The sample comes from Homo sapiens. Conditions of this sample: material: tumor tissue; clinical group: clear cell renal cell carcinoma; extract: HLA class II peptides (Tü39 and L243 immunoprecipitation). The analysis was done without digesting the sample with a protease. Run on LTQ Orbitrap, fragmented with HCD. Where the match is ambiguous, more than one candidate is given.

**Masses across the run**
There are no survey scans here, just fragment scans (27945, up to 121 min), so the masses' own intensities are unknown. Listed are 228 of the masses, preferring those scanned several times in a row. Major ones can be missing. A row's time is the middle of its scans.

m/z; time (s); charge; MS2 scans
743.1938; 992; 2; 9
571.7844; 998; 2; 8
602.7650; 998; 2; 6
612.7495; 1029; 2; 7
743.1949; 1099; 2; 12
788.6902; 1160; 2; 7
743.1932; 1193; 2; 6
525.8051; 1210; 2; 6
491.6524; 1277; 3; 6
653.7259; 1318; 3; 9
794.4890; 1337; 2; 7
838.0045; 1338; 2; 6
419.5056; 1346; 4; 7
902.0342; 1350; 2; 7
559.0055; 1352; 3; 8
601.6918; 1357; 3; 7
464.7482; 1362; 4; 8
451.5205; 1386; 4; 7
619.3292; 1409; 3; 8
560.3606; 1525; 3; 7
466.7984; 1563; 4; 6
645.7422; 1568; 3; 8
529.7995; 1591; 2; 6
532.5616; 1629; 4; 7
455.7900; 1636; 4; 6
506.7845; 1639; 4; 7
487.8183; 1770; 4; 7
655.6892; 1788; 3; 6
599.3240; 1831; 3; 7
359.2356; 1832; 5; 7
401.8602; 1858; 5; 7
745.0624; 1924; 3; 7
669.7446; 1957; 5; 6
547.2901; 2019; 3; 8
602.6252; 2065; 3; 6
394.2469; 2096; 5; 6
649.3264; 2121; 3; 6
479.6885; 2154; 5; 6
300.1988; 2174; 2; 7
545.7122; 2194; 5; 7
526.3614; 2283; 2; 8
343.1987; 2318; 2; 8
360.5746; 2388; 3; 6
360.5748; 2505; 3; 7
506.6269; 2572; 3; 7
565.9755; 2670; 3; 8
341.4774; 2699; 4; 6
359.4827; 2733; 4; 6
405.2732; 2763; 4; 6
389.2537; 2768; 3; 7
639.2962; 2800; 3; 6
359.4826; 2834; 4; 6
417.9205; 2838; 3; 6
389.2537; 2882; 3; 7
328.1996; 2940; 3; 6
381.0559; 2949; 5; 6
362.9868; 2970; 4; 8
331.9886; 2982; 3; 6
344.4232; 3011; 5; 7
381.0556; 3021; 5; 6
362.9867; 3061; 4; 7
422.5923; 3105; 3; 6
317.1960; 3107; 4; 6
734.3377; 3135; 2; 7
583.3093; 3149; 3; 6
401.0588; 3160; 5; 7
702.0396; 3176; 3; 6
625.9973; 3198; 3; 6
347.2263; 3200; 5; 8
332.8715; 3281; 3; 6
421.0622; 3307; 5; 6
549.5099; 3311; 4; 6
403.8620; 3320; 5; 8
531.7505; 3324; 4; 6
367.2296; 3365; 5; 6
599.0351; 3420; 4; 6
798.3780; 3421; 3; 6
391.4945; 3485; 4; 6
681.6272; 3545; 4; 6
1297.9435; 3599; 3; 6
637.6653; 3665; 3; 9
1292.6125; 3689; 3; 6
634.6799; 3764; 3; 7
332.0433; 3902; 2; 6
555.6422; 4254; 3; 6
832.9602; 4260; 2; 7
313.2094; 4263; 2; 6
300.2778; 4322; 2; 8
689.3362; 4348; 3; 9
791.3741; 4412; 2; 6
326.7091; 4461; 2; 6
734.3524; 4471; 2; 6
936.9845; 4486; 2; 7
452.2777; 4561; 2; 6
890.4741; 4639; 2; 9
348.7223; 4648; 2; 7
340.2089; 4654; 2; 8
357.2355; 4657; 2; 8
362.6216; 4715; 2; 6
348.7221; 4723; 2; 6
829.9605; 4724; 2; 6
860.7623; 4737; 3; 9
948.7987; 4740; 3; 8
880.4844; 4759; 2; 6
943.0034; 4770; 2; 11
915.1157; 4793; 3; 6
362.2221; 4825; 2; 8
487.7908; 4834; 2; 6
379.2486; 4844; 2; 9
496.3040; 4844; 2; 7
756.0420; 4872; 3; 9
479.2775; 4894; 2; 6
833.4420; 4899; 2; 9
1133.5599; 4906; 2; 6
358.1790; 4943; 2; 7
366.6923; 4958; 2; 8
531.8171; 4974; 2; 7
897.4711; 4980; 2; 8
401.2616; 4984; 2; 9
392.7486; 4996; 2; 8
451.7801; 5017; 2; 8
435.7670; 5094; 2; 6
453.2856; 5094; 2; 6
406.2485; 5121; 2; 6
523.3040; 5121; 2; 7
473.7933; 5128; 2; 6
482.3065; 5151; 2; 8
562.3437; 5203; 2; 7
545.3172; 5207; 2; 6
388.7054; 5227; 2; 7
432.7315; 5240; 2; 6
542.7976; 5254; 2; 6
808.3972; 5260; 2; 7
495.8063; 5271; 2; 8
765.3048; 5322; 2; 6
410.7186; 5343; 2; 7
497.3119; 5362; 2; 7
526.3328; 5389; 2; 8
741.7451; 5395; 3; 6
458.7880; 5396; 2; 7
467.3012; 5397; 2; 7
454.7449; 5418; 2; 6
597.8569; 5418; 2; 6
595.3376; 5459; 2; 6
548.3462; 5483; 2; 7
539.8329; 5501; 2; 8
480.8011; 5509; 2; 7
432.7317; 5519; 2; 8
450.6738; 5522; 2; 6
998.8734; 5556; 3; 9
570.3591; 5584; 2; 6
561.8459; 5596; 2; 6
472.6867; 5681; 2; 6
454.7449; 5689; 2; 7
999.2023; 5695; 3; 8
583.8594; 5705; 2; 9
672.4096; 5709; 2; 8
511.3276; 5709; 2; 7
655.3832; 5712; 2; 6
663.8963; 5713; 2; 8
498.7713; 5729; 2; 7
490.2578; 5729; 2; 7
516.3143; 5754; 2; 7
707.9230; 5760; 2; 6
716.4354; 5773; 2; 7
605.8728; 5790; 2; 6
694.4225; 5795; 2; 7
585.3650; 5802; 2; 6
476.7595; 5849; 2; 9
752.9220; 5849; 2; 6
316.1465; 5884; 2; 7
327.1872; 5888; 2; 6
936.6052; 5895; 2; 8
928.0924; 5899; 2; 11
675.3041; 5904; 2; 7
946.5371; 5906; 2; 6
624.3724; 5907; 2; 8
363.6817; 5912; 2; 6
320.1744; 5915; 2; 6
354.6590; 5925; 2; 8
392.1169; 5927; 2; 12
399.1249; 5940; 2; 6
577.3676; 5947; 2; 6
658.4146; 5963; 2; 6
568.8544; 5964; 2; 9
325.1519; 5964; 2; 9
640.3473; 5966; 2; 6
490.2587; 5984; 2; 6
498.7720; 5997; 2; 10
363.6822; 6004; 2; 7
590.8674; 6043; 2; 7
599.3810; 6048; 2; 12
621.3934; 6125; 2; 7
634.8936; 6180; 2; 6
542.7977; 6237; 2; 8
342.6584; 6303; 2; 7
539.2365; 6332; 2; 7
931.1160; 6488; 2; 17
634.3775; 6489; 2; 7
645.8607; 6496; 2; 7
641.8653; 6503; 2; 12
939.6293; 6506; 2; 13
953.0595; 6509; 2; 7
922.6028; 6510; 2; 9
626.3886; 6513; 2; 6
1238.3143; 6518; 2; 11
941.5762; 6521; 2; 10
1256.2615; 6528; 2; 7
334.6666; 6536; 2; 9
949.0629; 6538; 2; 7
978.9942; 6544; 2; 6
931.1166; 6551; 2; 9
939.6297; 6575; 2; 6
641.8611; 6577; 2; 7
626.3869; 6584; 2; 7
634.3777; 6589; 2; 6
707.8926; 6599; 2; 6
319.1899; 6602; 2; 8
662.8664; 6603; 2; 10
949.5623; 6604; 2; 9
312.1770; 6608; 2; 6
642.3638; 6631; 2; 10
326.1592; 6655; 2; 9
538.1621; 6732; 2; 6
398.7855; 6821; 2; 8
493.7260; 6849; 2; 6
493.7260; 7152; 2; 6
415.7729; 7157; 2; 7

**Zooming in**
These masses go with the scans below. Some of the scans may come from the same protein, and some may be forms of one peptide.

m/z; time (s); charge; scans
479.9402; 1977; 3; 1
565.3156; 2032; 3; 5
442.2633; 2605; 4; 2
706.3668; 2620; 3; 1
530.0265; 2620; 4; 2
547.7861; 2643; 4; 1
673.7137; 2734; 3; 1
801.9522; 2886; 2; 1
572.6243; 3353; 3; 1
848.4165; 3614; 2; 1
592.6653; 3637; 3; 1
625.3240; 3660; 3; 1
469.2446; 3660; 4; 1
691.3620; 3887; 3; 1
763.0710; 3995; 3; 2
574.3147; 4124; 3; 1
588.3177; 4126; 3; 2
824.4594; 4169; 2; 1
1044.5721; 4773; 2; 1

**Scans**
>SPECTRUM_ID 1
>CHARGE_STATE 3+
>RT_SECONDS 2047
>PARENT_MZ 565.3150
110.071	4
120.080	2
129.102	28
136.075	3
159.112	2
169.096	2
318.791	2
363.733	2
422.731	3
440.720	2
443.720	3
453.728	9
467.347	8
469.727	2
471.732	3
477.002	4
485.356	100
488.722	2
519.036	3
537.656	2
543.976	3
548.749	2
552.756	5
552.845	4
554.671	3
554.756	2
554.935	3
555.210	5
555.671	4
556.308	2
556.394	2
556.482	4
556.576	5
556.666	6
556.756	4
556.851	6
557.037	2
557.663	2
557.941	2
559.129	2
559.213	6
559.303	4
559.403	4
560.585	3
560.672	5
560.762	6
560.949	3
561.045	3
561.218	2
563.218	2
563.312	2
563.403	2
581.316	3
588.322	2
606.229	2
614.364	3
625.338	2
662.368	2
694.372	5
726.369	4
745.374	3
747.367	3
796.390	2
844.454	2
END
Peptide call: no confident match

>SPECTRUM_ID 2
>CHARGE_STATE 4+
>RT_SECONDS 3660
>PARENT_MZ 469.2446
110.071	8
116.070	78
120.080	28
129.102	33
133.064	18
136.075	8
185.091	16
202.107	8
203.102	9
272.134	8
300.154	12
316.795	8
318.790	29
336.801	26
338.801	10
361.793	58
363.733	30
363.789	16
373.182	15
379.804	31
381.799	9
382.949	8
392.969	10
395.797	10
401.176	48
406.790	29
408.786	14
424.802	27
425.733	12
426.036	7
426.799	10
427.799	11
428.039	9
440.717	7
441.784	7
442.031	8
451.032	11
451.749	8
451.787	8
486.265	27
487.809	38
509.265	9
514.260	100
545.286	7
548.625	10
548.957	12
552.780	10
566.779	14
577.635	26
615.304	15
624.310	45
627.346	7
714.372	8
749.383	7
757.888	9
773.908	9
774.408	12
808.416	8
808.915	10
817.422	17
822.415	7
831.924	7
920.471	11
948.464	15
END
Peptide call: DRELISERWKNFPSP
Chance of being right: 99%
Alternatives: none
Source protein: Hemopexin (HPX, P02790)
Identified fragments:
| m/z | ion |
|---|---|
| 116.070 | y1 |
| 120.080 | immonium F |
| 185.091 | y2-H2O |
| 203.102 | y2 |
| 272.134 | b2 |
| 300.154 | y3 |
| 373.182 | a3 |
| 401.176 | b3 |
| 486.265 | a4 |
| 514.260 | b4 |
| 615.304 | y10-H2O++ |
| 624.310 | y10++ |
| 627.346 | b5 |
| 714.372 | b6 |

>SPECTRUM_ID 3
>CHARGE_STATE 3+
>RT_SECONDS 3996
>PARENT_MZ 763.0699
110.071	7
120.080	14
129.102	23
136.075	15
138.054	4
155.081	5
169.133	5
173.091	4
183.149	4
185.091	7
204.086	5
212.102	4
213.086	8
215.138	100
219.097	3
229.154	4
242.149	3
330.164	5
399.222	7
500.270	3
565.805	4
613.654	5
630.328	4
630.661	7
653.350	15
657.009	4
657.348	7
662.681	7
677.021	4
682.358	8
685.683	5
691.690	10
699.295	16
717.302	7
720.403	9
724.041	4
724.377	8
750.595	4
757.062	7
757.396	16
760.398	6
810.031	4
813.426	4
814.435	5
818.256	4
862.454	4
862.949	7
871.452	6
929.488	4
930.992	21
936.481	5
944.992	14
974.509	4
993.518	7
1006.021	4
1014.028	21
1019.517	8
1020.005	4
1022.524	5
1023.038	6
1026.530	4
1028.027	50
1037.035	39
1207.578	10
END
Peptide call: KWDRELISERWKNFPSPV
Chance of being right: 99%
Alternatives: none
Source protein: Hemopexin (HPX, P02790)
Identified fragments:
| m/z | ion |
|---|---|
| 120.080 | immonium F |
| 185.091 | PS internal |
| 215.138 | y2 |
| 330.164 | ISE internal |
| 399.222 | y4 |
| 565.805 | y9++ |
| 630.328 | y10++ |
| 657.348 | b10++ |
| 757.062 | precursor-H2O+++ |
| 757.396 | precursor-NH3+++ |
| 814.435 | b12++ |
| 862.454 | b13-H2O++ |
| 862.949 | b13-NH3++ |
| 871.452 | b13++ |
| 936.481 | b14-NH3++ |
| 944.992 | b14++ |
| 974.509 | y8 |
| 993.518 | b15++ |
| 1028.027 | b16-H2O++ |
| 1037.035 | b16++ |

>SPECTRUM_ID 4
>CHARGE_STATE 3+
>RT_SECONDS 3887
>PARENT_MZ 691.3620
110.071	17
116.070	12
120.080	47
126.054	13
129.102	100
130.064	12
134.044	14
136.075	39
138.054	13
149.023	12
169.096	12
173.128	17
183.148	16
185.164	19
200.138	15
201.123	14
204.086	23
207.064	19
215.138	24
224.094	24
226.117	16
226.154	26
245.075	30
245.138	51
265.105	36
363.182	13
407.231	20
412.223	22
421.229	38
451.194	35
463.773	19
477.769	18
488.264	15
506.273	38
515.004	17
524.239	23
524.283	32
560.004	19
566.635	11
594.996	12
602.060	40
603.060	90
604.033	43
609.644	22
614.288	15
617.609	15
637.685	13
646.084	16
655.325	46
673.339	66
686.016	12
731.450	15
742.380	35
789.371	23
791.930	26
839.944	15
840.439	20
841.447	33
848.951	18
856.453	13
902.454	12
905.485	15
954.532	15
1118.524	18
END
Peptide call: DDRLNKVISELNGKNIED
Chance of being right: 99%
Alternatives: none
Source protein: Large ribosomal subunit protein P2 (RPLP2, P05387)
Identified fragments:
| m/z | ion |
|---|---|
| 134.044 | y1 |
| 245.075 | y2-H2O |
| 363.182 | b6-NH3++ |
| 412.223 | b7-H2O++ |
| 421.229 | b7++ |
| 477.769 | b8++ |
| 614.288 | b5 |
| 742.380 | b6 |
| 789.371 | y7 |
| 791.930 | b14++ |
| 839.944 | b15-H2O++ |
| 840.439 | b15-NH3++ |
| 841.447 | b7 |
| 848.951 | b15++ |
| 902.454 | y8 |
| 905.485 | b16++ |
| 954.532 | b8 |
| 1118.524 | y10 |

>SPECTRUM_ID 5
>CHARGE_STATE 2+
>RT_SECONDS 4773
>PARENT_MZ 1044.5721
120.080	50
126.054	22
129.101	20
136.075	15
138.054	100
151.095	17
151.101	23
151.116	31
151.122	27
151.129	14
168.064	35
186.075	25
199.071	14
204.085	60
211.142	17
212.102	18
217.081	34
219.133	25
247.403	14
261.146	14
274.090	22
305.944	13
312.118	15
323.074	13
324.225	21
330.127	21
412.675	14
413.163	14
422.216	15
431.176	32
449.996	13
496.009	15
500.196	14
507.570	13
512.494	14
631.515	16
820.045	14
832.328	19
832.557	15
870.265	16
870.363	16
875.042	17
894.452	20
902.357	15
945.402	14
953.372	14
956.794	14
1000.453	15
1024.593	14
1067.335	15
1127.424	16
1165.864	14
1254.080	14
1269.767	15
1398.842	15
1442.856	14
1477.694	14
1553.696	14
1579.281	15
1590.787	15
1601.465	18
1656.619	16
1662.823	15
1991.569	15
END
Peptide call: (ac)-ATDTSQGELVHPKALPLIVG
Chance of being right: 90%
Alternatives: none
Source protein: Heterochromatin protein 1-binding protein 3 (HP1BP3, Q5SSJ5)
Identified fragments:
| m/z | ion |
|---|---|
| 312.118 | b3-H2O |
| 330.127 | b3 |
| 413.163 | b4-H2O |
| 431.176 | b4 |
| 500.196 | b5-H2O |
| 832.328 | b8 |
| 945.402 | b9 |
| 1442.856 | y14 |
| 1477.694 | b14 |
| 1590.787 | b15 |

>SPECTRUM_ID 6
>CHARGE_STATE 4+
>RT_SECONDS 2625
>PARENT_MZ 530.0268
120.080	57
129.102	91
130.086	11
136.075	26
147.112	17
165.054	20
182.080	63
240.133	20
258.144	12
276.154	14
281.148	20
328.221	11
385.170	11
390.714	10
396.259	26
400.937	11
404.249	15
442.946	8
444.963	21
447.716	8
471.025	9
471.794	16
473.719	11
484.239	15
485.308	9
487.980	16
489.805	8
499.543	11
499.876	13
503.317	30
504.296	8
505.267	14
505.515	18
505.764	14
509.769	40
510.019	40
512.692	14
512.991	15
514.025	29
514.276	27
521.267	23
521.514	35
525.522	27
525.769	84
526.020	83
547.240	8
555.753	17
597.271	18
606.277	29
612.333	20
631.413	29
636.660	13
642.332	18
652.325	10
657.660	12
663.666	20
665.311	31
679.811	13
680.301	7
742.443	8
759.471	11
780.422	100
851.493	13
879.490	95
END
Peptide call: KM(ox)REWFSETFQKVKEK
Chance of being right: 99%
Alternatives: none
Source protein: Apolipoprotein C-I (APOC1, P02654)
Identified fragments:
| m/z | ion |
|---|---|
| 120.080 | immonium F |
| 129.102 | y1-H2O |
| 130.086 | y1-NH3 |
| 147.112 | y1 |
| 258.144 | y2-H2O |
| 276.154 | y2 |
| 404.249 | y3 |
| 447.716 | b6++ |
| 485.308 | y4-H2O |
| 503.317 | y4 |
| 504.296 | y8++ |
| 514.025 | precursor-CH4SO++++ |
| 514.276 | precursor-CH4SO++++ iso1 |
| 525.522 | precursor-H2O++++ |
| 525.769 | precursor-NH3++++ |
| 526.020 | precursor-NH3++++ iso1 |
| 547.240 | b8-NH3++ |
| 555.753 | b8++ |
| 597.271 | b9-H2O++ |
| 606.277 | b9++ |
| 612.333 | y10++ |
| 631.413 | y5 |
| 657.660 | b15+++ |
| 663.666 | y15+++ |
| 679.811 | b10++ |
| 742.443 | y6-NH3 |
| 759.471 | y6 |

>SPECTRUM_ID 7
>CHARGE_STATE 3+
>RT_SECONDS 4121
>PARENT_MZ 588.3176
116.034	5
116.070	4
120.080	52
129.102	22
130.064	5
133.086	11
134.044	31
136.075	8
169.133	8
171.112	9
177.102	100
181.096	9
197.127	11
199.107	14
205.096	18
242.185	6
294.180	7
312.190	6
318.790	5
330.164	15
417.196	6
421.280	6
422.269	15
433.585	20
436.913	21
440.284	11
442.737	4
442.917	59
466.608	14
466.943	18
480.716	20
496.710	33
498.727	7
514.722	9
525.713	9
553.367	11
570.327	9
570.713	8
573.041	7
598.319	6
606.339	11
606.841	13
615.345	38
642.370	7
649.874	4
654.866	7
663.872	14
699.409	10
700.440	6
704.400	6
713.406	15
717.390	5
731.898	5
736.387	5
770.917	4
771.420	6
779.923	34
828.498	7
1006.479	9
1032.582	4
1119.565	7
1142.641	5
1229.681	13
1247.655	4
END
Peptide call: GFPTIKIFQKGESPVD
Chance of being right: 99%
Alternatives: none
Source protein: Protein disulfide-isomerase A6 (PDIA6, Q15084)
Identified fragments:
| m/z | ion |
|---|---|
| 116.034 | y1-H2O |
| 120.080 | immonium F |
| 134.044 | y1 |
| 177.102 | a2 |
| 205.096 | b2 |
| 294.180 | PTI-H2O internal |
| 312.190 | PTI internal |
| 330.164 | y3 |
| 417.196 | y4 |
| 440.284 | PTIK internal |
| 553.367 | PTIKI internal |
| 700.440 | PTIKIF internal |
| 717.390 | b13++ |
| 770.917 | y14-H2O++ |
| 771.420 | y14-H2O++ iso1 |
| 779.923 | y14++ |
| 1006.479 | y9 |
| 1032.582 | b9 |
| 1119.565 | y10 |
| 1247.655 | y11 |

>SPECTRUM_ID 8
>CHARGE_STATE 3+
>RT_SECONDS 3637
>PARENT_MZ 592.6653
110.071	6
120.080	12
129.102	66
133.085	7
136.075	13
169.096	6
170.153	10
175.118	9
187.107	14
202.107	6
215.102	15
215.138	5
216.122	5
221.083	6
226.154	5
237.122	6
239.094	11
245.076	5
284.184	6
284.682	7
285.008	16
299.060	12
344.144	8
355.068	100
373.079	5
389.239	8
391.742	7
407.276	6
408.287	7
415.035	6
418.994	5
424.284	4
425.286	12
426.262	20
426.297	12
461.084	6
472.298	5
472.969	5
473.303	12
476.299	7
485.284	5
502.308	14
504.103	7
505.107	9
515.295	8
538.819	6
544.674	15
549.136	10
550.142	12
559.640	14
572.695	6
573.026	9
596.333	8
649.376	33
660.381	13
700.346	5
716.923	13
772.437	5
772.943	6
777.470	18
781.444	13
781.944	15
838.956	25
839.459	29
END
Peptide call: VDELKDWIKFAQKR
Chance of being right: 99%
Alternatives: none
Source protein: Calumenin (CALU, O43852)
Identified fragments:
| m/z | ion |
|---|---|
| 120.080 | immonium F |
| 175.118 | y1 |
| 187.107 | a2 |
| 215.102 | b2 |
| 344.144 | b3 |
| 389.239 | y6++ |
| 485.284 | y4-NH3 |
| 502.308 | y4 |
| 538.819 | y8++ |
| 559.640 | y13+++ |
| 596.333 | y9++ |
| 649.376 | y5 |
| 660.381 | y10++ |
| 700.346 | b6 |
| 716.923 | y11++ |
| 772.437 | y12-H2O++ |
| 772.943 | y12-H2O++ iso1 |
| 777.470 | y6 |
| 781.444 | y12++ |
| 781.944 | y12++ iso1 |
| 838.956 | y13++ |
| 839.459 | y13++ iso1 |

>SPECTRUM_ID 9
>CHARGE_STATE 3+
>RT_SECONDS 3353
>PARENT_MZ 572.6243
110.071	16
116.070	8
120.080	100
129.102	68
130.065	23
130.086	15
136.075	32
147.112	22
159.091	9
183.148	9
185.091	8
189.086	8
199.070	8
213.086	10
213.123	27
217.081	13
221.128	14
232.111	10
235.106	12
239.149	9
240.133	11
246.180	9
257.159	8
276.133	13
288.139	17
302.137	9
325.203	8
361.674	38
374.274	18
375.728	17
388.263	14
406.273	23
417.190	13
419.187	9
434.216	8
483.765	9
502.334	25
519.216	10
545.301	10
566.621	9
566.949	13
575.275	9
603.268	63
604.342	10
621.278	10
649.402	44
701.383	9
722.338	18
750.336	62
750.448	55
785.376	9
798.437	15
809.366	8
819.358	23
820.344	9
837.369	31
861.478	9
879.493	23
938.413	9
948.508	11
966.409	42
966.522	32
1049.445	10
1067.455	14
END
Peptide call: MREWFSETFQKVK
Chance of being right: 99%
Alternatives: none
Source protein: Apolipoprotein C-I (APOC1, P02654)
Identified fragments:
| m/z | ion |
|---|---|
| 120.080 | immonium F |
| 129.102 | y1-H2O |
| 130.086 | y1-NH3 |
| 147.112 | y1 |
| 159.091 | immonium W |
| 189.086 | SE-CO internal |
| 199.070 | SE-H2O internal |
| 217.081 | SE internal |
| 235.106 | FS internal |
| 246.180 | y2 |
| 257.159 | QK internal |
| 276.133 | FQ internal |
| 302.137 | b4++ |
| 325.203 | y5++ |
| 374.274 | y3 |
| 375.728 | y6++ |
| 417.190 | b3 |
| 419.187 | b6++ |
| 483.765 | y8++ |
| 502.334 | y4 |
| 566.621 | precursor-H2O+++ |
| 566.949 | precursor-NH3+++ |
| 575.275 | a4 |
| 603.268 | b4 |
| 649.402 | y5 |
| 722.338 | a5 |
| 750.336 | b5 |
| 750.448 | y6 |
| 785.376 | b12++ |
| 819.358 | b6-H2O |
| 820.344 | b6-NH3 |
| 837.369 | b6 |
| 861.478 | y7-H2O |
| 879.493 | y7 |
| 938.413 | a7 |
| 948.508 | y8-H2O |
| 966.409 | b7 |
| 966.522 | y8 |
| 1049.445 | b8-H2O |
| 1067.455 | b8 |

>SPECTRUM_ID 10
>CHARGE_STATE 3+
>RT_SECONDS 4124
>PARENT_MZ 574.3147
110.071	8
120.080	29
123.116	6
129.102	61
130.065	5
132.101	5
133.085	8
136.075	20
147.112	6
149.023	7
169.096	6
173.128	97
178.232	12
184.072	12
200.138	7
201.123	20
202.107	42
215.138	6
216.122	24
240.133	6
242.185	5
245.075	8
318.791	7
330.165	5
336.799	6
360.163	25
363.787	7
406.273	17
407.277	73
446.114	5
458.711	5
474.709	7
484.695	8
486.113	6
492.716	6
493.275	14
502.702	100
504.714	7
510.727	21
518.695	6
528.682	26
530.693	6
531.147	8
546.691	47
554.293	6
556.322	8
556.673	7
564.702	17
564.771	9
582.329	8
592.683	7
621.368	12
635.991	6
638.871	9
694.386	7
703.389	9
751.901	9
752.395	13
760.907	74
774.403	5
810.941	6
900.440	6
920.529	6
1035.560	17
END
Peptide call: TVDELKDWIKFAQK
Chance of being right: 98%
Alternatives: none
Source protein: Calumenin (CALU, O43852)
Identified fragments:
| m/z | ion |
|---|---|
| 120.080 | immonium F |
| 129.102 | y1-H2O |
| 147.112 | y1 |
| 173.128 | a2 |
| 201.123 | b2 |
| 493.275 | y4 |
| 582.329 | y9++ |
| 621.368 | y5 |
| 638.871 | y10++ |
| 694.386 | y11-H2O++ |
| 703.389 | y11++ |
| 751.901 | y12-H2O++ |
| 752.395 | y12-NH3++ |
| 760.907 | y12++ |
| 920.529 | y7 |
| 1035.560 | y8 |

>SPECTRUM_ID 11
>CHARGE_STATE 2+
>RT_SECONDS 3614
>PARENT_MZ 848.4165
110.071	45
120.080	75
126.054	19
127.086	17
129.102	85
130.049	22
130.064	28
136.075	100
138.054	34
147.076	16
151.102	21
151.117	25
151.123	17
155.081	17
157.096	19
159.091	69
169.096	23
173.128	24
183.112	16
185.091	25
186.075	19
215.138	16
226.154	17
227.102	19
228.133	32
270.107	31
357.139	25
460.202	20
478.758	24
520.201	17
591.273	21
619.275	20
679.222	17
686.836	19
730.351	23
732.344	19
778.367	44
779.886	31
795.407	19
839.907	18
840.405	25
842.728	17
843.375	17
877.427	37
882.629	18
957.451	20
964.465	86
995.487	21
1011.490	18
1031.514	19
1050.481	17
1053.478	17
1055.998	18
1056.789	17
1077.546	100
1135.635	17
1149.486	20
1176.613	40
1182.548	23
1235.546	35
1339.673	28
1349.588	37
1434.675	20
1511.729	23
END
Peptide call: SPGDYVLSVSENSRVS
Chance of being right: 90%
Alternatives: none
Source protein: Adapter molecule crk (CRK, P46108)
Identified fragments:
| m/z | ion |
|---|---|
| 136.075 | immonium Y |
| 157.096 | a2 |
| 185.091 | b2 |
| 270.107 | PGD internal |
| 357.139 | b4 |
| 520.201 | b5 |
| 591.273 | a6 |
| 619.275 | b6 |
| 732.344 | b7 |
| 778.367 | y7 |
| 839.907 | precursor-NH3++ |
| 840.405 | precursor-NH3++ iso1 |
| 877.427 | y8 |
| 964.465 | y9 |
| 1077.546 | y10 |
| 1176.613 | y11 |
| 1339.673 | y12 |
| 1511.729 | y14 |

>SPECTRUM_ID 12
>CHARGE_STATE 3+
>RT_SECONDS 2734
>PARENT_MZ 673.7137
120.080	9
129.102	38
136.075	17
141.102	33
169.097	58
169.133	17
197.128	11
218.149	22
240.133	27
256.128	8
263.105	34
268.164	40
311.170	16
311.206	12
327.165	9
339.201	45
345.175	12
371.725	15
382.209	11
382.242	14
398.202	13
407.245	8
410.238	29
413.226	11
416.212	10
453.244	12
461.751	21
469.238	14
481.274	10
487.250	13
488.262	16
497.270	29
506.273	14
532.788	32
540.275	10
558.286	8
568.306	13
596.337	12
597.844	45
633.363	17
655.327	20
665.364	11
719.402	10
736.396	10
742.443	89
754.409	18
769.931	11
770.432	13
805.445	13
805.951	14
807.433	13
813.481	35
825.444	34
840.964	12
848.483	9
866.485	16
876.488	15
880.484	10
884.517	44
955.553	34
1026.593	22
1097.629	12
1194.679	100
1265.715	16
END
Peptide call: APVAAATTAAPAAAAAPAKVEAK
Chance of being right: 90%
Alternatives: PAVAAATTAAPAAAAAPAKVEAK 10%
Two adjacent residues could be the other way round.
Source protein: Large ribosomal subunit protein uL10 (RPLP0, P05388)
Identified fragments (best match):
| m/z | ion |
|---|---|
| 129.102 | y1-H2O |
| 141.102 | a2 |
| 169.097 | b2 |
| 169.133 | PV-CO internal |
| 197.128 | PV internal |
| 218.149 | y2 |
| 240.133 | AAP internal |
| 268.164 | b3 |
| 311.170 | AAPA internal |
| 311.206 | a4 |
| 339.201 | b4 |
| 345.175 | AATT internal |
| 371.725 | y7++ |
| 382.209 | PAAAA internal |
| 382.242 | a5 |
| 407.245 | y8++ |
| 410.238 | b5 |
| 453.244 | PAAAAA internal |
| 481.274 | b6 |
| 596.337 | PAKVEA internal |
| 597.844 | y13++ |
| 633.363 | y14++ |
| 665.364 | b8-H2O |
| 719.402 | y16++ |
| 736.396 | b9-H2O |
| 742.443 | y7 |
| 754.409 | b9 |
| 769.931 | y17++ |
| 770.432 | y17++ iso1 |
| 805.445 | y18++ |
| 805.951 | y18++ iso1 |
| 807.433 | b10-H2O |
| 813.481 | y8 |
| 825.444 | b10 |
| 840.964 | y19++ |
| 876.488 | y20++ |
| 884.517 | y9 |
| 955.553 | y10 |
| 1026.593 | y11 |
| 1097.629 | y12 |
| 1194.679 | y13 |
| 1265.715 | y14 |

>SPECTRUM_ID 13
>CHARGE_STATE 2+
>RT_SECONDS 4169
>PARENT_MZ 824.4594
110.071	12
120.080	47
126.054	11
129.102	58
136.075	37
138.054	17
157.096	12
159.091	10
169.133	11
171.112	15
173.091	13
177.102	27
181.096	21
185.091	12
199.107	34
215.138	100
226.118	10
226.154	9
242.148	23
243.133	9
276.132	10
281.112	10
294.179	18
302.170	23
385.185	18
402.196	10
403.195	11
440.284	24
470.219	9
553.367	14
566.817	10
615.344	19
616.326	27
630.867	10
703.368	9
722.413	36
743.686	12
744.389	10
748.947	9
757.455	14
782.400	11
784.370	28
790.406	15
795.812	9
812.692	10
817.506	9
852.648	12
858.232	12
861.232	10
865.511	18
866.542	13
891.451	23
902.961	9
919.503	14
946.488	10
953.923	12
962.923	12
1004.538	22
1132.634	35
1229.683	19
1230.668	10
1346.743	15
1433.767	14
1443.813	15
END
Compared with scan 7, the neutral mass is about 115.03 Da lighter. Shifted by that mass: scan 7's y3 to 215.138 (y2 here), y4 to 302.170 (y3 here), y9 to 891.451 (y8 here), y10 to 1004.538 (y9 here), y11 to 1132.634 (y10 here).
Peptide call: GFPTIKIFQKGESPV
Chance of being right: 99%
Alternatives: none
Source protein: Protein disulfide-isomerase A6 (PDIA6, Q15084)
Identified fragments:
| m/z | ion |
|---|---|
| 120.080 | immonium F |
| 177.102 | a2 |
| 215.138 | y2 |
| 302.170 | y3 |
| 385.185 | b4-H2O |
| 402.196 | KGES internal |
| 403.195 | b4 |
| 440.284 | PTIK internal |
| 470.219 | y5-H2O |
| 553.367 | PTIKI internal |
| 566.817 | y10++ |
| 616.326 | y6 |
| 722.413 | y13++ |
| 744.389 | y7 |
| 757.455 | b7 |
| 891.451 | y8 |
| 1004.538 | y9 |
| 1132.634 | y10 |
| 1346.743 | b12 |
| 1433.767 | b13 |
| 1443.813 | y13 |

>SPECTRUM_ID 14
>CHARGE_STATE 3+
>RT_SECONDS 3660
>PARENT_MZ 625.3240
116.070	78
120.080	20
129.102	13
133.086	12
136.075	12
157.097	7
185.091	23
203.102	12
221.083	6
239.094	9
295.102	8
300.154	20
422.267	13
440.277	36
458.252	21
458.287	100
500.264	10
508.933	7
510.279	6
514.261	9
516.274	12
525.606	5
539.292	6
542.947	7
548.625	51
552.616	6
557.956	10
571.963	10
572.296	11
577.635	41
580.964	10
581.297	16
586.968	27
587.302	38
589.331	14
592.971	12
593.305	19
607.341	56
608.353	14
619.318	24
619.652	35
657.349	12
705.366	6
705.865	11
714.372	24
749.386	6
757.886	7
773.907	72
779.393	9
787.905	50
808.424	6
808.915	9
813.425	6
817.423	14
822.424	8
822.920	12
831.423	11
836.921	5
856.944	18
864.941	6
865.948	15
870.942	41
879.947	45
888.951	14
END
The same neutral mass as scan 2, in a different charge state and at about the same time. Shared peaks include that scan's b4, b6, y1, y2 and y3.
Peptide call: DRELISERWKNFPSP
Chance of being right: 99%
Alternatives: none
Source protein: Hemopexin (HPX, P02790)
Identified fragments:
| m/z | ion |
|---|---|
| 116.070 | y1 |
| 120.080 | immonium F |
| 185.091 | y2-H2O |
| 203.102 | y2 |
| 300.154 | y3 |
| 500.264 | b8++ |
| 514.261 | b4 |
| 516.274 | y8++ |
| 593.305 | b9++ |
| 619.318 | precursor-H2O+++ |
| 619.652 | precursor-NH3+++ |
| 657.349 | b10++ |
| 705.366 | b11-H2O++ |
| 705.865 | b11-NH3++ |
| 714.372 | b6 |
| 779.393 | b12-NH3++ |
| 787.905 | b12++ |
| 870.942 | b14-H2O++ |
| 879.947 | b14++ |

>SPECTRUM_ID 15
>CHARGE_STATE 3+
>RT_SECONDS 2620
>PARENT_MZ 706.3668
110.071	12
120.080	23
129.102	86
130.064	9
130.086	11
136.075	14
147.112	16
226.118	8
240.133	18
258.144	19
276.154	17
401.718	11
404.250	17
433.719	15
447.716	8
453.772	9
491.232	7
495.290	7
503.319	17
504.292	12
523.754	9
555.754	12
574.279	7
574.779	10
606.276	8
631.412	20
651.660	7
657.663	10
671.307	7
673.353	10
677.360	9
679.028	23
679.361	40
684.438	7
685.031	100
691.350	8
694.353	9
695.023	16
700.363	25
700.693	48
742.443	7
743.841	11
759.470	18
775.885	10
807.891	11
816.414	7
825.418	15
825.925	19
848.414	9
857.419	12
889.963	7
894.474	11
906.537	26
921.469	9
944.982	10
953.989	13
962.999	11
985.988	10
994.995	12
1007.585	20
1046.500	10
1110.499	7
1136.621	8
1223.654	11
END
The same neutral mass as scan 6, at another charge and at about the same time. The peaks in common include scan 6's b9++, y1, y2, y3, y4, y5, y6 and y8++.
Peptide call: KM(ox)REWFSETFQKVKEK
Chance of being right: 98%
Alternatives: none
Source protein: Apolipoprotein C-I (APOC1, P02654)
Identified fragments:
| m/z | ion |
|---|---|
| 120.080 | immonium F |
| 129.102 | y1-H2O |
| 130.086 | y1-NH3 |
| 147.112 | y1 |
| 258.144 | y2-H2O |
| 276.154 | y2 |
| 404.250 | y3 |
| 447.716 | b6++ |
| 453.772 | y7++ |
| 491.232 | b7++ |
| 495.290 | y8-H2O++ |
| 503.319 | y4 |
| 504.292 | y8++ |
| 555.754 | b8++ |
| 606.276 | b9++ |
| 631.412 | y5 |
| 677.360 | y11-NH3++ |
| 685.031 | precursor-CH4SO+++ |
| 700.363 | precursor-H2O+++ |
| 700.693 | precursor-NH3+++ |
| 742.443 | y6-NH3 |
| 743.841 | b11++ |
| 759.470 | y6 |
| 807.891 | b12++ |
| 848.414 | b13-H2O++ |
| 857.419 | b13++ |
| 906.537 | y7 |
| 921.469 | b14++ |
| 962.999 | y15-CH4SO++ |
| 985.988 | b15++ |
| 994.995 | y15++ |
| 1007.585 | y8 |
| 1046.500 | b8-CH4SO |
| 1110.499 | b8 |
| 1136.621 | y9 |
| 1223.654 | y10 |

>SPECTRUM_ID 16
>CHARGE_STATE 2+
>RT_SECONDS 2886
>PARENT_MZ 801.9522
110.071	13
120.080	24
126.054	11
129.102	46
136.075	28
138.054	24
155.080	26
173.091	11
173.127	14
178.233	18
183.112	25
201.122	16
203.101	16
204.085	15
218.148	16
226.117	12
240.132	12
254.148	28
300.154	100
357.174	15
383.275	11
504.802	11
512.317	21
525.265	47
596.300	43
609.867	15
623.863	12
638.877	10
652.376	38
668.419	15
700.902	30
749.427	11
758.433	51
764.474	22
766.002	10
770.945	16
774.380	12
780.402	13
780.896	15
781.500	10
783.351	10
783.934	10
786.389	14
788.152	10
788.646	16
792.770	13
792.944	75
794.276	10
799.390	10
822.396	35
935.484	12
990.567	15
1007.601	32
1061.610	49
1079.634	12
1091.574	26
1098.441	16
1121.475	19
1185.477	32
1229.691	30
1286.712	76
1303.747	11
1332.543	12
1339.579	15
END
Peptide call: IIRERIPEAPAGPPS
Chance of being right: 99%
Alternatives: none
Source protein: Talin-1 (TLN1, Q9Y490)
Identified fragments:
| m/z | ion |
|---|---|
| 155.080 | GP internal |
| 203.101 | y2 |
| 226.117 | PAG internal |
| 240.132 | APA internal |
| 300.154 | y3 |
| 357.174 | y4 |
| 383.275 | b3 |
| 512.317 | b4 |
| 525.265 | y6 |
| 596.300 | y7 |
| 623.863 | b11++ |
| 652.376 | b12++ |
| 668.419 | b5 |
| 700.902 | b13++ |
| 749.427 | b14++ |
| 764.474 | b6-NH3 |
| 781.500 | b6 |
| 792.944 | precursor-H2O++ |
| 822.396 | y9 |
| 935.484 | y10 |
| 990.567 | b8-NH3 |
| 1007.601 | b8 |
| 1061.610 | b9-NH3 |
| 1091.574 | y11 |
| 1229.691 | b11-NH3 |
| 1286.712 | b12-NH3 |
| 1303.747 | b12 |

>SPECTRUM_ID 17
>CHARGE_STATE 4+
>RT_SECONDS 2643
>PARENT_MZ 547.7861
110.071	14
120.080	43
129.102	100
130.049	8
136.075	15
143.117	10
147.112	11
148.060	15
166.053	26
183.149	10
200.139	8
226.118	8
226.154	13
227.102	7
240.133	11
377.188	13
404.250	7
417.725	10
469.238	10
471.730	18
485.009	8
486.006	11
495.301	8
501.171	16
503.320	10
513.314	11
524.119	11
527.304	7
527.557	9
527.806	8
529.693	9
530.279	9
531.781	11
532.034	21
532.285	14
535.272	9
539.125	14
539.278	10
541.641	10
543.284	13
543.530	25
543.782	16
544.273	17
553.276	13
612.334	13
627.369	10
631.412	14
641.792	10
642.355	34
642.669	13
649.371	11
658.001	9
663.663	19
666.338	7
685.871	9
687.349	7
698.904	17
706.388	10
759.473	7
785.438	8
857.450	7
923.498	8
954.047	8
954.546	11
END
Against scan 15, this peptide measures about 71.04 Da heavier. Recurring here: scan 15's y1, y3, y4, y5 and y6. Shifted by that mass, divided by the ion's charge: scan 15's b9++ to 641.792 (b10++ here).
Peptide call: AKM(ox)REWFSETFQKVKEK
Chance of being right: 98%
Alternatives: none
Source protein: Apolipoprotein C-I (APOC1, P02654)
Identified fragments:
| m/z | ion |
|---|---|
| 120.080 | immonium F |
| 129.102 | y1-H2O |
| 147.112 | y1 |
| 200.139 | b2 |
| 404.250 | y3 |
| 495.301 | y8-H2O++ |
| 503.320 | y4 |
| 531.781 | precursor-CH4SO++++ |
| 532.034 | precursor-CH4SO++++ iso1 |
| 532.285 | precursor-CH4SO++++ iso2 |
| 543.284 | precursor-H2O++++ |
| 543.530 | precursor-NH3++++ |
| 543.782 | precursor-NH3++++ iso1 |
| 612.334 | y10++ |
| 631.412 | y5 |
| 641.792 | b10++ |
| 663.663 | y15+++ |
| 685.871 | y11++ |
| 759.473 | y6 |

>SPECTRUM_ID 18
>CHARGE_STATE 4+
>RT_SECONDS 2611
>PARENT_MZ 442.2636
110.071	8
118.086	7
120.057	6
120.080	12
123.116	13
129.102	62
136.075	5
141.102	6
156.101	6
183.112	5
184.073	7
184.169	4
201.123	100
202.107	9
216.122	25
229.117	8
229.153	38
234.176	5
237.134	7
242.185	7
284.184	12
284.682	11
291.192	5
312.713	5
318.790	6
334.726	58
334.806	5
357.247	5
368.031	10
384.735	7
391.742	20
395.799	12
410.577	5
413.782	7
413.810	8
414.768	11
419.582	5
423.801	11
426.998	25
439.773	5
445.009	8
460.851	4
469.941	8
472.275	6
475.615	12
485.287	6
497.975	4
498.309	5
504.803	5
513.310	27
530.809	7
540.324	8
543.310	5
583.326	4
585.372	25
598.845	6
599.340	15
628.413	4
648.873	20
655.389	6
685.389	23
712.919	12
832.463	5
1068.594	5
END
Peptide call: DIIKVHFKNKADKPL
Chance of being right: 99%
Alternatives: none
Source protein: Coagulation factor V (F5, P12259)
Identified fragments:
| m/z | ion |
|---|---|
| 110.071 | immonium H |
| 120.080 | immonium F |
| 201.123 | a2 |
| 229.117 | b2 |
| 229.153 | y2 |
| 357.247 | y3 |
| 472.275 | y4 |
| 475.615 | y12+++ |
| 530.809 | y9++ |
| 543.310 | y5 |
| 599.340 | y10++ |
| 648.873 | y11++ |
| 712.919 | y12++ |

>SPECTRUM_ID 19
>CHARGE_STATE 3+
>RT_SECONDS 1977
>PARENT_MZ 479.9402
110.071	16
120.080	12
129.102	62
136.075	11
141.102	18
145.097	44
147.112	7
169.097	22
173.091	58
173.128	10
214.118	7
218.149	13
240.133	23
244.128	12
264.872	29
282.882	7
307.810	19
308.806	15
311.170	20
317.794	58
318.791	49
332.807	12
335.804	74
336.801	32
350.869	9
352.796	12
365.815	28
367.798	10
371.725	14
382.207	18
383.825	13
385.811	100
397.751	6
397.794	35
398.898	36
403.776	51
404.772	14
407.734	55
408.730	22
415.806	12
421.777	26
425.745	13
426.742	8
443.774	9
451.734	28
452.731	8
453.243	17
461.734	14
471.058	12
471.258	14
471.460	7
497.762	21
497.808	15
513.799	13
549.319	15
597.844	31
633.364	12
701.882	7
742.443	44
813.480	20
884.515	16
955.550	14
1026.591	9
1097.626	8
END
Against scan 12, this peptide measures about 581.32 Da lighter. Shared peaks include scan 12's y7++, y8, y9, y10, y11, y12, y13++ and y14++. Shifted by that mass: scan 12's b9 to 173.091 (b2 here), b10 to 244.128 (b3 here).
Peptide call: TAAPAAAAAPAKVEAK
Chance of being right: 99%
Alternatives: none
Source protein: Large ribosomal subunit protein uL10 (RPLP0, P05388) (or a close relative)
Identified fragments:
| m/z | ion |
|---|---|
| 129.102 | y1-H2O |
| 145.097 | a2 |
| 147.112 | y1 |
| 173.091 | b2 |
| 214.118 | AAA internal |
| 218.149 | y2 |
| 240.133 | AAP internal |
| 244.128 | b3 |
| 311.170 | AAPA internal |
| 371.725 | y7++ |
| 382.207 | PAAAA internal |
| 398.898 | y13+++ |
| 453.243 | PAAAAA internal |
| 513.799 | y11++ |
| 549.319 | y12++ |
| 597.844 | y13++ |
| 633.364 | y14++ |
| 742.443 | y7 |
| 813.480 | y8 |
| 884.515 | y9 |
| 955.550 | y10 |
| 1026.591 | y11 |
| 1097.626 | y12 |

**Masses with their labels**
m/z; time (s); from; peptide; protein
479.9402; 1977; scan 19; TAAPAAAAAPAKVEAK; RPLP0 (or a close relative)
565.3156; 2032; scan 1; no label; -
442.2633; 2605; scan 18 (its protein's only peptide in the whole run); DIIKVHFKNKADKPL; F5 (rests on one peptide)
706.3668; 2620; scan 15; KM(ox)REWFSETFQKVKEK; APOC1
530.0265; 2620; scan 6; KM(ox)REWFSETFQKVKEK; APOC1
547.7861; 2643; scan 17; AKM(ox)REWFSETFQKVKEK; APOC1
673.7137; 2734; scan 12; APVAAATTAAPAAAAAPAKVEAK; RPLP0
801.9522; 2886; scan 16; IIRERIPEAPAGPPS; TLN1
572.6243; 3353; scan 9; MREWFSETFQKVK; APOC1
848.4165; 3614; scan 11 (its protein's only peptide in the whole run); SPGDYVLSVSENSRVS; CRK (rests on one peptide)
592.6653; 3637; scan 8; VDELKDWIKFAQKR; CALU
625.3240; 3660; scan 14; DRELISERWKNFPSP; HPX
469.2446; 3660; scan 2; DRELISERWKNFPSP; HPX
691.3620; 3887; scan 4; DDRLNKVISELNGKNIED; RPLP2
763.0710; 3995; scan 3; KWDRELISERWKNFPSPV; HPX
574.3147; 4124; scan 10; TVDELKDWIKFAQK; CALU
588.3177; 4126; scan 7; GFPTIKIFQKGESPVD; PDIA6
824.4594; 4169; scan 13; GFPTIKIFQKGESPV; PDIA6
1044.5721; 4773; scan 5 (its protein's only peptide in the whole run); (ac)-ATDTSQGELVHPKALPLIVG; HP1BP3 (rests on one peptide)

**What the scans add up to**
- Scans 2, 3 and 14: 2 peptides of Hemopexin (HPX, P02790). These scans cover residues 80-97 of its 462 residues.
- Scans 6, 9, 15 and 17: 3 peptides of Apolipoprotein C-I (APOC1, P02654). These scans cover residues 62-78 of its 83 residues.
- Scans 7 and 13: 2 peptides of Protein disulfide-isomerase A6 (PDIA6, Q15084). These scans cover residues 236-251 of its 440 residues.
- Scans 8 and 10: 2 peptides of Calumenin (CALU, O43852). These scans cover residues 89-103 of its 315 residues.
- Scans 12 and 19: 2 peptides of Large ribosomal subunit protein uL10 (RPLP0, P05388). These scans cover residues 279-301 of its 317 residues. 1 of the peptides could also come from a close relative.